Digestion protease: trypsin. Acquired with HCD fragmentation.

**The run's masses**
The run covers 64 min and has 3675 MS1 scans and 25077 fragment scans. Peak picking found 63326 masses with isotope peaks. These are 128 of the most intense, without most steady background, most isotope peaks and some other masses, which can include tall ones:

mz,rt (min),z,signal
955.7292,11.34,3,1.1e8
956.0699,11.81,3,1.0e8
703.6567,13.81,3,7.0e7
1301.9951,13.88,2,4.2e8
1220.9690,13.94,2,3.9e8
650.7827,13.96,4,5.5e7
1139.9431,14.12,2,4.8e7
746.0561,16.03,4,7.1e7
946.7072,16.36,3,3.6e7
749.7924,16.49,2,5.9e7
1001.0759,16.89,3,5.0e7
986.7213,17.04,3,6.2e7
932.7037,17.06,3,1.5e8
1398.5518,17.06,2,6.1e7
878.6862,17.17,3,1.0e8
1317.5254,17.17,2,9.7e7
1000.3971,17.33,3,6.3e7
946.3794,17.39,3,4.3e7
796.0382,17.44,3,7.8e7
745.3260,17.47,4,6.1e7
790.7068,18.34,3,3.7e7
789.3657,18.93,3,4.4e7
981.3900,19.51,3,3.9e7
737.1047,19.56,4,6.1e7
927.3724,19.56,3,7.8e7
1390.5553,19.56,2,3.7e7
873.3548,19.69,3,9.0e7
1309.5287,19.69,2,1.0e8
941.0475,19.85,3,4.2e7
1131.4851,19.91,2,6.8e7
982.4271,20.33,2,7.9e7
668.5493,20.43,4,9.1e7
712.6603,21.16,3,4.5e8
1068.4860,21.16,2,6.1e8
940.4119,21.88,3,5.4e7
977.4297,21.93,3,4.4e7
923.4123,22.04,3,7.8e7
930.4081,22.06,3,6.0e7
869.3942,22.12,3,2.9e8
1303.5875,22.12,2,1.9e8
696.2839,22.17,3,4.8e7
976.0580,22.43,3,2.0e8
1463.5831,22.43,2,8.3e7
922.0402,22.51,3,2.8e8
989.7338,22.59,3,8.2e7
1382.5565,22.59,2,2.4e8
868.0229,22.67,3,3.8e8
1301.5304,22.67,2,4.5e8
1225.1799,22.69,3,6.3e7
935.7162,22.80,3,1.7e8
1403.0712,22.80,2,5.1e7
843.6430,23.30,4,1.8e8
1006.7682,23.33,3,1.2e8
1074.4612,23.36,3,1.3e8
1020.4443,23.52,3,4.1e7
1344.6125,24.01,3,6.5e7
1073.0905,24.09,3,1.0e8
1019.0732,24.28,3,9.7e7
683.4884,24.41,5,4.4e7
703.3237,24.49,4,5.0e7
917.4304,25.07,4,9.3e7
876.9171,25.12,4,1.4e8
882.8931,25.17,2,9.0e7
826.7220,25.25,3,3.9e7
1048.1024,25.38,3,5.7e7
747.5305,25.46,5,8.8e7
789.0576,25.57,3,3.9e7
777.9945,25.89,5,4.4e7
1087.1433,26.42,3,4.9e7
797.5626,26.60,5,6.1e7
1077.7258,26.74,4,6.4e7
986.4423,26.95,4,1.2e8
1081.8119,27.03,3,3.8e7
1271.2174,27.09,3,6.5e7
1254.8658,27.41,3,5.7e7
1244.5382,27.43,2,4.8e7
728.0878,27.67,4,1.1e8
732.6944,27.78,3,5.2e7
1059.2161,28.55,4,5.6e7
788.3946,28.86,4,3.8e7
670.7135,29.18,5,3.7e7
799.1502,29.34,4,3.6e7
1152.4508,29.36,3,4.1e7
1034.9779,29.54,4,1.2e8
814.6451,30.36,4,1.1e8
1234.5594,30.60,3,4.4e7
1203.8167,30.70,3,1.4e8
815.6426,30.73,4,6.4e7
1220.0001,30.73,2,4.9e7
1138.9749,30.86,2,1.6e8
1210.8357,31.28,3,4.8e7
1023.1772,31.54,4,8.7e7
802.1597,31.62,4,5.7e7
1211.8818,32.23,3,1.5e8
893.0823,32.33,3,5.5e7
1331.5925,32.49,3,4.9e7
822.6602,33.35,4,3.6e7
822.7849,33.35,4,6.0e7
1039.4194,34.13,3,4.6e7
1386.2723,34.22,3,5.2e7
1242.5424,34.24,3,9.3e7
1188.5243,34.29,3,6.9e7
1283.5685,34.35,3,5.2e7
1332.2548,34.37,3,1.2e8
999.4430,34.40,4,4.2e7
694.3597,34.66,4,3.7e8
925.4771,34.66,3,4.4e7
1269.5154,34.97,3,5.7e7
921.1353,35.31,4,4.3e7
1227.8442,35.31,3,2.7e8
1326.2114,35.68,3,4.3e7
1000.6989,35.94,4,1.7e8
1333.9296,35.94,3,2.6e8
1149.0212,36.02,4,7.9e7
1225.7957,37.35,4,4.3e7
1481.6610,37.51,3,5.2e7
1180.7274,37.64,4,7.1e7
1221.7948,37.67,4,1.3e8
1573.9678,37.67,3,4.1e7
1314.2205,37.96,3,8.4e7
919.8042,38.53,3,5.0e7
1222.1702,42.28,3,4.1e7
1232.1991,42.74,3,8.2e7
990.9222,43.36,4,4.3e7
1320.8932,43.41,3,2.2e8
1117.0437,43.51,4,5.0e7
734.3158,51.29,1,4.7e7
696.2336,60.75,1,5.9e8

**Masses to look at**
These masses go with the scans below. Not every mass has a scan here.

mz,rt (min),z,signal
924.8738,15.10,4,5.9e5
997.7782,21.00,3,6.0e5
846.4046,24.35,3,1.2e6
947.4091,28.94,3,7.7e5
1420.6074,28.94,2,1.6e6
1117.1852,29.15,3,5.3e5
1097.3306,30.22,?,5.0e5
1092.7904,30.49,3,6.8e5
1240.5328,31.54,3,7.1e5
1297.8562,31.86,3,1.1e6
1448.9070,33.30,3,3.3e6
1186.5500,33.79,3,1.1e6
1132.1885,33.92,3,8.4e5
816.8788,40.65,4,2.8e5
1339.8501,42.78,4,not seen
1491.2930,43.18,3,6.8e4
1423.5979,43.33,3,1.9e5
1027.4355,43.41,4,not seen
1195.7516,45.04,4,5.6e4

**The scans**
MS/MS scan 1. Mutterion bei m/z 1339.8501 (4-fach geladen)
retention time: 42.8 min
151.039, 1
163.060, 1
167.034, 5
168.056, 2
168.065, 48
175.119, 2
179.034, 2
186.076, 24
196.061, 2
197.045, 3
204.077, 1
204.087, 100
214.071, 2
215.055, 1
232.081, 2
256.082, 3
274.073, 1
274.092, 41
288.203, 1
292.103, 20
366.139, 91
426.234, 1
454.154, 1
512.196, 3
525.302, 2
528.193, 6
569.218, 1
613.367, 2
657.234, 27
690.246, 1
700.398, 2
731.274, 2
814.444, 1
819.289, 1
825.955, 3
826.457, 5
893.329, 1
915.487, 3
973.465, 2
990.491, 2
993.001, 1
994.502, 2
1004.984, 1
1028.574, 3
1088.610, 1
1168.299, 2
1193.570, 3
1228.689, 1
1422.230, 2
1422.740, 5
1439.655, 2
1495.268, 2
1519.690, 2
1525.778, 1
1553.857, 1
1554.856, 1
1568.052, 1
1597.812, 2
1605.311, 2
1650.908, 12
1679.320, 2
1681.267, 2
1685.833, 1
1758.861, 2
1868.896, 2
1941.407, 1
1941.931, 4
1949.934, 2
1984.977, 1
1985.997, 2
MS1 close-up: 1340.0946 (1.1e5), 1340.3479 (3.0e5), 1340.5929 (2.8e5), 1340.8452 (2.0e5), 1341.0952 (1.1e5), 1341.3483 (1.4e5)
Rank 1: SN[+2715.9626]YTPITNVPPEVTVLTNSPVELR
Estimated probability: 90%
Labelled peaks: 175.119: y1 +R, 288.203: y2 +L, 613.367: y5 +PVE, 700.398: y6 +S, 814.444: y7 +N, 915.487: y8 +T, 1028.574: y9 +L, 1228.689: y11 +TV, 1553.857: y14 +PEV, 1650.908: y15 +P, 825.955: y15++, 990.491: b9, 973.465: b9-NH3, 168.065: oxonium HexNAc-2H2O, 186.076: oxonium HexNAc-H2O, 204.087: oxonium HexNAc, 274.092: oxonium NeuAc-H2O, 292.103: oxonium NeuAc, 366.139: oxonium HexHexNAc, 512.196: oxonium HexHexNAcFuc, 528.193: oxonium Hex2HexNAc, 657.234: oxonium HexHexNAcNeuAc, 1422.230: Y1++, 1495.268: Y1+Fuc++, 1685.833: Y4++, 426.234: int. PITN, 525.302: int. PITNV, 826.457: y15++ isotope, 1422.740: Y1++ isotope, 1554.856: y14 isotope

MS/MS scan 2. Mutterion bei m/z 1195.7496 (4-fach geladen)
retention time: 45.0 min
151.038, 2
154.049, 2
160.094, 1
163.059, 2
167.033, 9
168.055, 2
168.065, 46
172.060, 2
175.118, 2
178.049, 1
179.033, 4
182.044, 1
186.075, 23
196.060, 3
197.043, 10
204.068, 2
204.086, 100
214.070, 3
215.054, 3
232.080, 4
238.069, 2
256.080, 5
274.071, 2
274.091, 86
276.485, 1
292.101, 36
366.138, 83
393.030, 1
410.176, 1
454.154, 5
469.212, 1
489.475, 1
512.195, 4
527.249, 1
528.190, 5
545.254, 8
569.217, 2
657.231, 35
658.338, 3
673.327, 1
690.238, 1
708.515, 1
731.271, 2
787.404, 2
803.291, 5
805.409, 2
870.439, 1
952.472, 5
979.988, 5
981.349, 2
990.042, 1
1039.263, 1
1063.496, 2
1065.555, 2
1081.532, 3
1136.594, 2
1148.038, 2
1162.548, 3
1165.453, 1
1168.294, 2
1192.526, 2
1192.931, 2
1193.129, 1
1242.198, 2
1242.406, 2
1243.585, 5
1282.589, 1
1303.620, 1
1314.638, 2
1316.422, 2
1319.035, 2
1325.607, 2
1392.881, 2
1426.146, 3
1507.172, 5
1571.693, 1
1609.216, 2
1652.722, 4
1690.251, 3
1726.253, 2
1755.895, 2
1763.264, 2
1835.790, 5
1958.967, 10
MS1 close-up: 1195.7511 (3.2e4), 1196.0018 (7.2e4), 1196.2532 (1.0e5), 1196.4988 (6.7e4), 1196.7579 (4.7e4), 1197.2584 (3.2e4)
Rank 1: YLGNATAIFFLPDEGK with an N-glycan of about 3024 Da, composition not settled
Estimated probability: 90%
Labelled peaks: 545.254: y5, 658.338: y6 +L, 805.409: y7 +F, 952.472: y8 +F, 1065.555: y9 +I, 1136.594: y10 +A, 527.249: y5-H2O, 673.327: b7-H2O, 1081.532: b10-NH3, 168.065: oxonium HexNAc-2H2O, 186.075: oxonium HexNAc-H2O, 204.086: oxonium HexNAc, 274.091: oxonium NeuAc-H2O, 292.101: oxonium NeuAc, 366.138: oxonium HexHexNAc, 512.195: oxonium HexHexNAcFuc, 528.190: oxonium Hex2HexNAc, 657.231: oxonium HexHexNAcNeuAc, 979.988: Y1++, 1162.548: Y3++, 1243.585: Y4++, 1755.895: Y0, 1958.967: Y1

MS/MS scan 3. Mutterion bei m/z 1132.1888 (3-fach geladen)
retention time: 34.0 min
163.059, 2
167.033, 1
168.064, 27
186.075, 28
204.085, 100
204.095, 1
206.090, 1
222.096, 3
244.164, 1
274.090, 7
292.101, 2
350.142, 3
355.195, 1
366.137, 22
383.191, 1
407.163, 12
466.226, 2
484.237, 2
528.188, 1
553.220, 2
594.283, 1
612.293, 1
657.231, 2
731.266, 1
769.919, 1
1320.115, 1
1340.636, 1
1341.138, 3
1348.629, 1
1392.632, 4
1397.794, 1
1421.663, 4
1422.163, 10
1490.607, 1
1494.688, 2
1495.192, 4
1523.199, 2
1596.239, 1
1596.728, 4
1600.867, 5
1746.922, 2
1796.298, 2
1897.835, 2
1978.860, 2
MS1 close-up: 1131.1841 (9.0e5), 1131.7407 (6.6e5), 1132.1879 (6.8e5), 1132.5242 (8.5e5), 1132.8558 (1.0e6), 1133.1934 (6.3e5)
Rank 1: unidentified

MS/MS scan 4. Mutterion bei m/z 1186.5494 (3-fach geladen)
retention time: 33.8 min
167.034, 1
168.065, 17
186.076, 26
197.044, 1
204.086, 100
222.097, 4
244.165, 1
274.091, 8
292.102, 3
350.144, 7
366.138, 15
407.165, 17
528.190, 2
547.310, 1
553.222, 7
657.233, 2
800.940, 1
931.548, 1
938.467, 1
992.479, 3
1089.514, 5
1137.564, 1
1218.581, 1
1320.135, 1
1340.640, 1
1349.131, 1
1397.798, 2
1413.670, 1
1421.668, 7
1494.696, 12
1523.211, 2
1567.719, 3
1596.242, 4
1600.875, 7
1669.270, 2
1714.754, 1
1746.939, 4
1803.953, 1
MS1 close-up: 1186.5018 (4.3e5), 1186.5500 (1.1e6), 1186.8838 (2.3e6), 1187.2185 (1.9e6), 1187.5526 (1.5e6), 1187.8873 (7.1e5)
Rank 1: no reliable match

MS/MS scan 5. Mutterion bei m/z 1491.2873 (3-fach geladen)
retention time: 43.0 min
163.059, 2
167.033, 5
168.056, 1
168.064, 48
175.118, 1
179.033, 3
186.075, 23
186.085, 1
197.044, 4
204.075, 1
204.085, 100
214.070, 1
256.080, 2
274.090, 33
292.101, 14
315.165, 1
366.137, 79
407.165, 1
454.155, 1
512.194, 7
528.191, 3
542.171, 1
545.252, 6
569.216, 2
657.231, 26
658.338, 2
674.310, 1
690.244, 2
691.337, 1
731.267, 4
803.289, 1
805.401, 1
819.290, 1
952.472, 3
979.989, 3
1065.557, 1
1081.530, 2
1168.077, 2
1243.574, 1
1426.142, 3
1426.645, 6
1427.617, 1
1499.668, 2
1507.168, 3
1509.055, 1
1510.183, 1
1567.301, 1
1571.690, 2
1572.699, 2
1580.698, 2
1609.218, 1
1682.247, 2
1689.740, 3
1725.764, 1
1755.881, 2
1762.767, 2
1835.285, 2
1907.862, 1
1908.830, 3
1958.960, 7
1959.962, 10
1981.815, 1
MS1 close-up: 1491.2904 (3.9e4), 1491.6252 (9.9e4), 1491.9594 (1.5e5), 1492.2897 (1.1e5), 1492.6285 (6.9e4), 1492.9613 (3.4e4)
Rank 1: YLGN[+2715.9626]ATAIFFLPDEGK
Estimated probability: 90%
Labelled peaks: 545.252: y5, 658.338: y6 +L, 805.401: y7 +F, 952.472: y8 +F, 1065.557: y9 +I, 691.337: b7, 315.165: y3-H2O, 674.310: b7-NH3, 1081.530: b10-NH3, 168.064: oxonium HexNAc-2H2O, 186.075: oxonium HexNAc-H2O, 204.085: oxonium HexNAc, 274.090: oxonium NeuAc-H2O, 292.101: oxonium NeuAc, 366.137: oxonium HexHexNAc, 512.194: oxonium HexHexNAcFuc, 528.191: oxonium Hex2HexNAc, 657.231: oxonium HexHexNAcNeuAc, 979.989: Y1++, 1243.574: Y4++, 1755.881: Y0, 1958.960: Y1, 186.085: int. NA, 1959.962: Y1 isotope

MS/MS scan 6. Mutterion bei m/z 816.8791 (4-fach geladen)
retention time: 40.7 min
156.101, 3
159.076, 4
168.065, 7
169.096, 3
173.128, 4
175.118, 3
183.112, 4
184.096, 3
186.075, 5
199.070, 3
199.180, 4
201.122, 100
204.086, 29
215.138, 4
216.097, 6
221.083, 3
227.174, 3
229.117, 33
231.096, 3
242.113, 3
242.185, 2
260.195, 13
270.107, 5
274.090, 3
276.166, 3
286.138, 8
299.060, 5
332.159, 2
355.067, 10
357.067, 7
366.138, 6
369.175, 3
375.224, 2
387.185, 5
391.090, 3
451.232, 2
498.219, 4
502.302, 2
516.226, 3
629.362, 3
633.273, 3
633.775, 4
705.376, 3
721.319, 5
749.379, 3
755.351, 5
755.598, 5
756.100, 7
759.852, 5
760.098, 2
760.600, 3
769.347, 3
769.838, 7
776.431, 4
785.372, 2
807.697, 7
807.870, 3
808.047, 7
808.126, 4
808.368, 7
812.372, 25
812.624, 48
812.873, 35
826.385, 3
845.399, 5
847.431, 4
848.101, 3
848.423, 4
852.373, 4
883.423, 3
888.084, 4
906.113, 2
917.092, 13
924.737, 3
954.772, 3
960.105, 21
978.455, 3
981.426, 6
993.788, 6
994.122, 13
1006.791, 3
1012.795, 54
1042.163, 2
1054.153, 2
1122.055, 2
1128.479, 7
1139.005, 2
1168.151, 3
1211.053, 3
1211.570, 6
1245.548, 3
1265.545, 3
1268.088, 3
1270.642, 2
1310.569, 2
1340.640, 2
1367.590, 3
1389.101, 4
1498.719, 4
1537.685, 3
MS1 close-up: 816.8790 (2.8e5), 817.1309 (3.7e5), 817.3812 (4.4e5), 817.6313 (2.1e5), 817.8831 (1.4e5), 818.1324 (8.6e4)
Rank 1: DLGTESQIFISRTYDATTHFETTC[+57.0215]DDIK
Estimated probability: 99%
Labelled peaks: 260.195: y2 +IK, 375.224: y3 +D, 852.373: y7, 1128.479: y9 +FE, 1265.545: y10 +H, 633.273: y10++, 769.838: y13++ +ATT, 1211.053: y20++, 807.697: y20+++, 845.399: y21+++ +I, 888.084: y22+++ +Q, 917.092: y23+++ +S, 960.105: y24+++ +E, 993.788: y25+++ +T, 1012.795: y26+++ +G, 759.852: y26++++, 229.117: b2 +DL, 286.138: b3 +G, 387.185: b4 +T, 516.226: b5 +E, 242.185: y2-H2O, 369.175: b4-H2O, 498.219: b5-H2O, 826.385: b8-H2O, 201.122: a2, 812.372: prec-H2O++++, 812.624: prec-NH3++++, 159.076: int. GT, 216.097: int. SQ, 231.096: int. TE, 391.090: int. C[+57.0215]DD, 502.302: int. QIFI, 633.775: y10++ isotope, 760.098: y26++++ isotope, 812.873: prec-NH3++++ isotope, 994.122: y25+++ isotope

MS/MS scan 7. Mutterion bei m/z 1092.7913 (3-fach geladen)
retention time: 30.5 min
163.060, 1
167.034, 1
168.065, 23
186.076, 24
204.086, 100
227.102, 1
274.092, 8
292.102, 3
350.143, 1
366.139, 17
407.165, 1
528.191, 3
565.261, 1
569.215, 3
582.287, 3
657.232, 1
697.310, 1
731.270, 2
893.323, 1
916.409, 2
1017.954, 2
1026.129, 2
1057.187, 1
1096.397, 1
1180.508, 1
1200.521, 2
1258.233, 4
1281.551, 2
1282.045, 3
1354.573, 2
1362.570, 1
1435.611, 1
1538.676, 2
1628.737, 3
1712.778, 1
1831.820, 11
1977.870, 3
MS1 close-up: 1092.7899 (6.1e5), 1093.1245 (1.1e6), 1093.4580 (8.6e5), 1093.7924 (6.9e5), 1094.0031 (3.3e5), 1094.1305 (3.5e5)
Rank 1: no confident match

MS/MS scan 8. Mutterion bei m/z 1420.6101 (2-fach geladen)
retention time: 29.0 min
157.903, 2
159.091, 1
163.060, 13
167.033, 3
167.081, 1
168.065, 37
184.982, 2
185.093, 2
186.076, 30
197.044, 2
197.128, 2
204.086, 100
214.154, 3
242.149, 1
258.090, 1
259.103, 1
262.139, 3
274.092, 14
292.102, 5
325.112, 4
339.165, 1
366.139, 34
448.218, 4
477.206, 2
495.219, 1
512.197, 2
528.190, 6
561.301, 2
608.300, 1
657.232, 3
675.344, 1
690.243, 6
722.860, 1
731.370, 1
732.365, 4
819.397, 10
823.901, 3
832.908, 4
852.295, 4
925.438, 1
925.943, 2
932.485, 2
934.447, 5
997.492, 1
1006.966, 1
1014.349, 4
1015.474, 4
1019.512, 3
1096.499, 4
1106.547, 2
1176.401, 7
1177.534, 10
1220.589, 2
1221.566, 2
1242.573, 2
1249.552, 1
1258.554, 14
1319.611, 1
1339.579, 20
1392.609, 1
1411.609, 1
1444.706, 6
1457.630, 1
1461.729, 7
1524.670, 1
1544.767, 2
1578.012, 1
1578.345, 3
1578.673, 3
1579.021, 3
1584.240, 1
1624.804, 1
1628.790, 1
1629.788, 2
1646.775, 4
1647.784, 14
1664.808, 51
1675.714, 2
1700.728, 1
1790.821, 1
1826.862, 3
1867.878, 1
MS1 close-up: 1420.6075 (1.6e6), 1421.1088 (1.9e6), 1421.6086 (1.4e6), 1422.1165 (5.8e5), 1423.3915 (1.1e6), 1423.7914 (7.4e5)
Rank 1: QINSSISGNLWDK with an N-glycan of about 1378 Da, composition not settled
Estimated probability: 90%
Labelled peaks: 262.139: y2 +DK, 448.218: y3 +W, 561.301: y4 +L, 675.344: y5 +N, 732.365: y6 +G, 819.397: y7 +S, 932.485: y8 +I, 1019.512: y9 +S, 1106.547: y10 +S, 1220.589: y11 +N, 242.149: b2 +QI, 339.165: b3-NH3, 997.492: b10-NH3, 214.154: a2, 168.065: oxonium HexNAc-2H2O, 186.076: oxonium HexNAc-H2O, 204.086: oxonium HexNAc, 366.139: oxonium HexHexNAc, 528.190: oxonium Hex2HexNAc, 731.370: Y0++, 832.908: Y1++, 934.447: Y2++, 1015.474: Y3++, 1096.499: Y4++, 1177.534: Y5++, 1461.729: Y0, 1664.808: Y1, 1867.878: Y2, 259.103: int. SGN, 159.091: imm W

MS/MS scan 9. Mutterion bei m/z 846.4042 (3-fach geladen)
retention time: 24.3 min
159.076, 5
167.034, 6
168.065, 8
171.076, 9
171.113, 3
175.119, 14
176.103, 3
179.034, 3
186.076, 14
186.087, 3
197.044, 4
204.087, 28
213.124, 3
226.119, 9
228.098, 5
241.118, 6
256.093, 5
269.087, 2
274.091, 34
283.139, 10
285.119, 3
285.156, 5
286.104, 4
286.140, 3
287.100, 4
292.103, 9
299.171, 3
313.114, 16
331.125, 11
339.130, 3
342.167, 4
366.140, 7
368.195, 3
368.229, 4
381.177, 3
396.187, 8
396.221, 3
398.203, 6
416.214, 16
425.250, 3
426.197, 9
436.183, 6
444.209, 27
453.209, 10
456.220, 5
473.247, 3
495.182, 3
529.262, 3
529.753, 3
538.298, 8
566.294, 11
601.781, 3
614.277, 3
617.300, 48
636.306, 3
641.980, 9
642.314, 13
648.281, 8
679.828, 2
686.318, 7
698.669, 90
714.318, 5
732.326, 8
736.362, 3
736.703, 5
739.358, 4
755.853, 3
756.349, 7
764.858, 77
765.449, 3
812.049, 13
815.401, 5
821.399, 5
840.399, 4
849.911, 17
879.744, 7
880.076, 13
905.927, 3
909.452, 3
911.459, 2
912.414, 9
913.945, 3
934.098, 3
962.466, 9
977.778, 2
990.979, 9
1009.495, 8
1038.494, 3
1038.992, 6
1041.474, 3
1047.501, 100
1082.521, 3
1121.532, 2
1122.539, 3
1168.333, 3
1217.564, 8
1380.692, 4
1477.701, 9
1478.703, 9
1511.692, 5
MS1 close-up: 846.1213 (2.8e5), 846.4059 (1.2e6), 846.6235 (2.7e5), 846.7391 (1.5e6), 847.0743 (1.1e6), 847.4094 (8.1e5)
Rank 1: GDTGLP[+15.9949]GPQGIP[+15.9949]GGVGSP[+15.9949]GRDGSP[+15.9949]GQR
Estimated probability: 75%
Labelled peaks: 175.119: y1 +R, 473.247: y4 +P[+15.9949]GQ, 617.300: y6 +GS, 732.326: y7 +D, 529.753: y10++ +P[+15.9949]GR, 601.781: y12++ +GS, 679.828: y14++ +GV, 764.858: y16++ +P[+15.9949]G, 821.399: y17++ +I, 849.911: y18++ +G, 913.945: y19++ +Q, 962.466: y20++ +P, 990.979: y21++ +G, 1047.501: y22++ +P[+15.9949], 331.125: b4, 444.209: b5 +L, 614.277: b7 +P[+15.9949]G, 1009.495: b11, 1122.539: b12 +P[+15.9949], 456.220: y4-NH3, 714.318: y7-H2O, 1041.474: y10-NH3, 1511.692: y16-NH3, 755.853: y16-H2O++, 756.349: y16-NH3++, 1038.494: y22-H2O++, 1038.992: y22-NH3++, 256.093: b3-H2O, 313.114: b4-H2O, 426.197: b5-H2O, 416.214: a5, 840.399: prec-H2O+++, 159.076: int. TG, 171.076: int. P[+15.9949]G, 171.113: int. GL, 186.087: int. QG, 226.119: int. PQ, 228.098: int. P[+15.9949]GG, 283.139: int. GPQ, 299.171: int. QGI, 396.187: int. P[+15.9949]GPQ, 396.221: int. PQGI, 453.209: int. P[+15.9949]GPQG, 566.294: int. P[+15.9949]GPQGI

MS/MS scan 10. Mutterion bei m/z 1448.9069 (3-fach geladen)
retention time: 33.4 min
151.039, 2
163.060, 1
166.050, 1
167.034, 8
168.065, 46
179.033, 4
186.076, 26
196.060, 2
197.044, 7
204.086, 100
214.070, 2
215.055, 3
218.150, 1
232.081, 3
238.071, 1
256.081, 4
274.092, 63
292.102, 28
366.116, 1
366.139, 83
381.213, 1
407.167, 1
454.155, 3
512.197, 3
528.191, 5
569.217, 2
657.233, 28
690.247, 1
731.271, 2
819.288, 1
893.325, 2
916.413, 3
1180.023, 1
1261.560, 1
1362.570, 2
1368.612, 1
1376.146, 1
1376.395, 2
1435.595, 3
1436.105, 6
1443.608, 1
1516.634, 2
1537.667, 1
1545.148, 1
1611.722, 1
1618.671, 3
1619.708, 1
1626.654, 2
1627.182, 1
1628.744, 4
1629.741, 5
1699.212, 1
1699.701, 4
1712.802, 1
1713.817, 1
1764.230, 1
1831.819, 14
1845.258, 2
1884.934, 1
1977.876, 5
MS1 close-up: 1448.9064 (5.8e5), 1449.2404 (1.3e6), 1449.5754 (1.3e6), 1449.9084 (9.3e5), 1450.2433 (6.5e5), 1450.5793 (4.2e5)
Rank 1: not identified

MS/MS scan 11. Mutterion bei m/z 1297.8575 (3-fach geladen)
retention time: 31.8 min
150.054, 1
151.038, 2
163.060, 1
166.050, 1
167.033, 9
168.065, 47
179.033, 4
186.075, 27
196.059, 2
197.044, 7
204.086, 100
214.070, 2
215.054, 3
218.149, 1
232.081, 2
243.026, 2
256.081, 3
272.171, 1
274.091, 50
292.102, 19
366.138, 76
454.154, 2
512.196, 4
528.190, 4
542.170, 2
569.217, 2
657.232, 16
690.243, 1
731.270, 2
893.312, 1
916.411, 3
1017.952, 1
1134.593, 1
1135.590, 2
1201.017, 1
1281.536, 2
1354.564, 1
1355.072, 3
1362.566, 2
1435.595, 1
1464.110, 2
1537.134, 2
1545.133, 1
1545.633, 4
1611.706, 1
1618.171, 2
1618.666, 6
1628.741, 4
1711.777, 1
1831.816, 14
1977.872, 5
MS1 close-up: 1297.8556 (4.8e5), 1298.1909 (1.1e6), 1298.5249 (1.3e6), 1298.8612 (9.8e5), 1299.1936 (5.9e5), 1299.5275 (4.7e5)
Rank 1: unknown

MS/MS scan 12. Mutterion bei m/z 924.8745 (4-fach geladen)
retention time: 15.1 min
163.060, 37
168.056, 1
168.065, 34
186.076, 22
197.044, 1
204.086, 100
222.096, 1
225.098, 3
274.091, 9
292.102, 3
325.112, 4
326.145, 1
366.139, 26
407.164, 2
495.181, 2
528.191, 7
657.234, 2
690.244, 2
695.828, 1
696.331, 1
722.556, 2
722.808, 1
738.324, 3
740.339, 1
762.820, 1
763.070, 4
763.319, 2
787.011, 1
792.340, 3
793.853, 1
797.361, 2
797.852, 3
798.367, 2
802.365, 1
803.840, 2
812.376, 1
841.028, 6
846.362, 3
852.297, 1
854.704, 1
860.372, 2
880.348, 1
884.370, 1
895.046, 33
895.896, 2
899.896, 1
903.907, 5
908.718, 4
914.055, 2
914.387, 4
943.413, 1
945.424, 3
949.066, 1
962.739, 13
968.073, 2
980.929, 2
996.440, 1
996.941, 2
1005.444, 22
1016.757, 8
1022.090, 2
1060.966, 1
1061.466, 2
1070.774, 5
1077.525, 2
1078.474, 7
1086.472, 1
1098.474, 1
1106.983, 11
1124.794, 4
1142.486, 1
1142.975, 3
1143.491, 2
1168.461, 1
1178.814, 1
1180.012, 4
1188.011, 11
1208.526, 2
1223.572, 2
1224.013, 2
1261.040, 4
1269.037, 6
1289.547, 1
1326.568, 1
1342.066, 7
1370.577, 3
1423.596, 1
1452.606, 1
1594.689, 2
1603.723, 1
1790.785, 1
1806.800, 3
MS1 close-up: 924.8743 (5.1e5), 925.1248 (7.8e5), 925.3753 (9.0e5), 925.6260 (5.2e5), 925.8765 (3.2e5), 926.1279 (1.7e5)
Rank 1: SHTNTSHVMQYGNK plus an N-glycan near 2093 Da; its composition is open
Estimated probability: 90%
Labelled peaks: 740.339: y6, 225.098: b2 +SH, 326.145: b3 +T, 1326.568: b12-NH3, 168.065: oxonium HexNAc-2H2O, 186.076: oxonium HexNAc-H2O, 204.086: oxonium HexNAc, 366.139: oxonium HexHexNAc, 528.191: oxonium Hex2HexNAc, 802.365: Y0++, 903.907: Y1++, 1005.444: Y2++, 1078.474: Y2+Fuc++, 1086.472: Y3++, 1603.723: Y0, 1806.800: Y1

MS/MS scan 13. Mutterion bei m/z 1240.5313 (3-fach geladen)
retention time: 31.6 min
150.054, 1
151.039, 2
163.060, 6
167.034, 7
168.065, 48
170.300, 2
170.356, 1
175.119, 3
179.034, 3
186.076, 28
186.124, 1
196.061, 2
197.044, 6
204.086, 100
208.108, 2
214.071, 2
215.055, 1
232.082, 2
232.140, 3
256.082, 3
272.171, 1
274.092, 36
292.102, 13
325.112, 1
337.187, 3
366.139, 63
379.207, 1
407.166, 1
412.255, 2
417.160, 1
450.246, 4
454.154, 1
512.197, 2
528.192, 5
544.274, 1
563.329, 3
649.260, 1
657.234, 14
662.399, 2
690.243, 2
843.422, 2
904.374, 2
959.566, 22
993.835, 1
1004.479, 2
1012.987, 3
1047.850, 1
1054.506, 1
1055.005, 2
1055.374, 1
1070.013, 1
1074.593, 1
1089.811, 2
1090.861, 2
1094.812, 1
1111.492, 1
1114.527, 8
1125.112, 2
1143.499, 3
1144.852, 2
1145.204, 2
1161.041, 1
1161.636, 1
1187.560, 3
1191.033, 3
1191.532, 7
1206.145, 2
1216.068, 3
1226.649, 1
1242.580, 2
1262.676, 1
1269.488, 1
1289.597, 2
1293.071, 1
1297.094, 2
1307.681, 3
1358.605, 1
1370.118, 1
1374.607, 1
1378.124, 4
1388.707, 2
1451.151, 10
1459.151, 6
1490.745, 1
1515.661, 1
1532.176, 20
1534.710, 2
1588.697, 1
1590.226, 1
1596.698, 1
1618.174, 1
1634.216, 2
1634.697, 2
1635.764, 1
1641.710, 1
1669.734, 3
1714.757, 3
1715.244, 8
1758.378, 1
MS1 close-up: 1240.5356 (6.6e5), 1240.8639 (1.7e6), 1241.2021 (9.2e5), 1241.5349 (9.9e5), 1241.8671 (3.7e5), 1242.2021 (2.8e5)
Rank 1: SSC[+57.0215]GKEN[+1694.6027]TSDPSLVIAFGR
Estimated probability: 90%
Labelled peaks: 175.119: y1 +R, 232.140: y2 +G, 379.207: y3 +F, 450.246: y4 +A, 563.329: y5 +I, 662.399: y6 +V, 959.566: y9 +PSL, 1074.593: y10 +D, 1262.676: y12 +TS, 649.260: b6, 168.065: oxonium HexNAc-2H2O, 186.076: oxonium HexNAc-H2O, 204.086: oxonium HexNAc, 274.092: oxonium NeuAc-H2O, 292.102: oxonium NeuAc, 366.139: oxonium HexHexNAc, 512.197: oxonium HexHexNAcFuc, 528.192: oxonium Hex2HexNAc, 657.234: oxonium HexHexNAcNeuAc, 1012.987: Y0++, 1114.527: Y1++, 1187.560: Y1+Fuc++, 1216.068: Y2++, 1297.094: Y3++, 1378.124: Y4++, 1459.151: Y5++, 186.124: int. GK

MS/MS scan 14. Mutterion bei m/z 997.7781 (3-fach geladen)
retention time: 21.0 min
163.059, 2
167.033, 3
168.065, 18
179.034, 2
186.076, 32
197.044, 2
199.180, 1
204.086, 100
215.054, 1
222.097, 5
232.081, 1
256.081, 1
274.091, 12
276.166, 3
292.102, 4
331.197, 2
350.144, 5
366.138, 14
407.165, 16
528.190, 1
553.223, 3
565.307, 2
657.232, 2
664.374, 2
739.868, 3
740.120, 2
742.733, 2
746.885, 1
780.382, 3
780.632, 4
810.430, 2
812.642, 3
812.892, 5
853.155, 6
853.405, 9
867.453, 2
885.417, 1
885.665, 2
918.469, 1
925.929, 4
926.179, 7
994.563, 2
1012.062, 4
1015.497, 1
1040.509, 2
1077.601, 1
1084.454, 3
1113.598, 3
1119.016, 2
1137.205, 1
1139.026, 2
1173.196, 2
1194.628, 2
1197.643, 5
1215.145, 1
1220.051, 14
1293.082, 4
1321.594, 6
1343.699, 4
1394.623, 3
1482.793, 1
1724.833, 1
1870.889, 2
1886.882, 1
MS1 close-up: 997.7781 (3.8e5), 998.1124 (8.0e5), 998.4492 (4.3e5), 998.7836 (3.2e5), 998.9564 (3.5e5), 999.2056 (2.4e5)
Rank 1: NVTLHVPSK carrying about 1997 Da of N-glycan of unsettled composition
Estimated probability: 90%
Labelled peaks: 331.197: y3 +PSK, 565.307: b5, 664.374: b6 +V, 168.065: oxonium HexNAc-2H2O, 186.076: oxonium HexNAc-H2O, 204.086: oxonium HexNAc, 366.138: oxonium HexHexNAc, 528.190: oxonium Hex2HexNAc, 994.563: Y0, 1197.643: Y1, 1343.699: Y1+Fuc, 1724.833: Y4, 1886.882: Y5

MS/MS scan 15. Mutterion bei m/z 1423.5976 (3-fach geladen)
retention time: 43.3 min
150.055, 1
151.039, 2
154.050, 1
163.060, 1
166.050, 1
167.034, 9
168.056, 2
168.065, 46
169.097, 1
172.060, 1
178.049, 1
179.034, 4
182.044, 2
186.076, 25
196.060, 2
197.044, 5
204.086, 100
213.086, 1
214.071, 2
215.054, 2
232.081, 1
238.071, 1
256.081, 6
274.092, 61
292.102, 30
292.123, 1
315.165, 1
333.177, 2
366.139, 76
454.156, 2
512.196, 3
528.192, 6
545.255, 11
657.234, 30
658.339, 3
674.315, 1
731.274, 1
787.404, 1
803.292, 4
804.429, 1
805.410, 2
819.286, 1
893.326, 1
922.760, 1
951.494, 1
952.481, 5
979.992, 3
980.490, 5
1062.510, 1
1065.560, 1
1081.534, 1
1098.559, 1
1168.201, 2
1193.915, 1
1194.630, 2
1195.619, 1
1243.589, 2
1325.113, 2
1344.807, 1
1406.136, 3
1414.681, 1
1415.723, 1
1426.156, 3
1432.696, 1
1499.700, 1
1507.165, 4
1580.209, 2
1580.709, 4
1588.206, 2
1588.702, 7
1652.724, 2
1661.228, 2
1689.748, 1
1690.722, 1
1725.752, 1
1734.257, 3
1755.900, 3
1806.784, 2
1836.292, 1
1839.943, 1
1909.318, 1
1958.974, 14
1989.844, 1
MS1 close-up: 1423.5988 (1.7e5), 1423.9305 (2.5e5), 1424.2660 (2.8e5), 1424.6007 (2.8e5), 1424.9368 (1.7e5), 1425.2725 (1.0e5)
Rank 1: YLGN[+2512.8832]ATAIFFLPDEGK
Estimated probability: 90%
Labelled peaks: 333.177: y3 +EGK, 545.255: y5 +PD, 658.339: y6 +L, 805.410: y7 +F, 952.481: y8 +F, 1065.560: y9 +I, 804.429: b8, 951.494: b9 +F, 1098.559: b10 +F, 315.165: y3-H2O, 674.315: b7-NH3, 787.404: b8-NH3, 1081.534: b10-NH3, 1194.630: b11-NH3, 168.065: oxonium HexNAc-2H2O, 186.076: oxonium HexNAc-H2O, 204.086: oxonium HexNAc, 274.092: oxonium NeuAc-H2O, 292.102: oxonium NeuAc, 366.139: oxonium HexHexNAc, 512.196: oxonium HexHexNAcFuc, 528.192: oxonium Hex2HexNAc, 657.234: oxonium HexHexNAcNeuAc, 979.992: Y1++, 1243.589: Y4++, 1755.900: Y0, 1958.974: Y1, 213.086: int. PD, 980.490: Y1++ isotope

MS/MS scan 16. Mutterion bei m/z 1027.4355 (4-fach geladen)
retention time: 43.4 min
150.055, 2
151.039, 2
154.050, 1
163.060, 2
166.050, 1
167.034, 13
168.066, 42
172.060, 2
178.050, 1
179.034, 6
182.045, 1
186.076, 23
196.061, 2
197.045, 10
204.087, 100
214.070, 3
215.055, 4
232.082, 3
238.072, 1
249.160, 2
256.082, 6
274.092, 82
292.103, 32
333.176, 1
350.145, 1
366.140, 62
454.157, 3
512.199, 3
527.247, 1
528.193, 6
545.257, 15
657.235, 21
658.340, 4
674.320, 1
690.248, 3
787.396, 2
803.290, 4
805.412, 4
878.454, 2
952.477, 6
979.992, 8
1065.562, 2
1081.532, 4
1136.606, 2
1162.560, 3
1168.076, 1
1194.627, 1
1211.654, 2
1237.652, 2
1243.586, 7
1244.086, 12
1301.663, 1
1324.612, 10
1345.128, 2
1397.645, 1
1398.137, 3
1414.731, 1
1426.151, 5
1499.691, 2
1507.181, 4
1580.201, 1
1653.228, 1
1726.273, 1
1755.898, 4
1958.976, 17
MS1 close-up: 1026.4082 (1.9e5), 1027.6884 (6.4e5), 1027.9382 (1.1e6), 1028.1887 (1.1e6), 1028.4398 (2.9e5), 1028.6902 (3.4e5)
Rank 1: YLGN[+2350.8304]ATAIFFLPDEGK
Estimated probability: 90%
Labelled peaks: 333.176: y3 +EGK, 545.257: y5 +PD, 658.340: y6 +L, 805.412: y7 +F, 952.477: y8 +F, 1065.562: y9 +I, 1136.606: y10 +A, 1237.652: y11 +T, 1211.654: b11, 527.247: y5-H2O, 674.320: b7-NH3, 787.396: b8-NH3, 1081.532: b10-NH3, 1194.627: b11-NH3, 249.160: a2, 168.066: oxonium HexNAc-2H2O, 186.076: oxonium HexNAc-H2O, 204.087: oxonium HexNAc, 274.092: oxonium NeuAc-H2O, 292.103: oxonium NeuAc, 366.140: oxonium HexHexNAc, 512.199: oxonium HexHexNAcFuc, 528.193: oxonium Hex2HexNAc, 657.235: oxonium HexHexNAcNeuAc, 878.454: Y0++, 979.992: Y1++, 1162.560: Y3++, 1243.586: Y4++, 1324.612: Y5++, 1755.898: Y0, 1958.976: Y1, 1244.086: Y4++ isotope

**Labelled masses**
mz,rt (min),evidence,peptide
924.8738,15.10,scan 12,"SHTNTSHVMQYGNK with an N-glycan of about 2093 Da, composition not settled"
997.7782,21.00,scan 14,NVTLHVPSK plus an N-glycan near 1997 Da; its composition is open
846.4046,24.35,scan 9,GDTGLP[+15.9949]GPQGIP[+15.9949]GGVGSP[+15.9949]GRDGSP[+15.9949]GQR (uncertain)
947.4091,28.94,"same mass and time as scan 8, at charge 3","QINSSISGNLWDK with an N-glycan of about 1378 Da, composition not settled"
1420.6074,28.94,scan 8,QINSSISGNLWDK plus an N-glycan near 1378 Da; its composition is open
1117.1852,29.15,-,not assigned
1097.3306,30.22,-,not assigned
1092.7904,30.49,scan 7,not assigned
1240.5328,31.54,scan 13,SSC[+57.0215]GKEN[+1694.6027]TSDPSLVIAFGR
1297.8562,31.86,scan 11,not assigned
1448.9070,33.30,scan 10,not assigned
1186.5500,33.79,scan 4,not assigned
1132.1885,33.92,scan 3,not assigned
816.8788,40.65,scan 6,DLGTESQIFISRTYDATTHFETTC[+57.0215]DDIK
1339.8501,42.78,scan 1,SN[+2715.9626]YTPITNVPPEVTVLTNSPVELR
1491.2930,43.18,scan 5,YLGN[+2715.9626]ATAIFFLPDEGK
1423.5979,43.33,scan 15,YLGN[+2512.8832]ATAIFFLPDEGK
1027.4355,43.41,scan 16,YLGN[+2350.8304]ATAIFFLPDEGK
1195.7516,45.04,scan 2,YLGNATAIFFLPDEGK plus an N-glycan near 3024 Da; its composition is open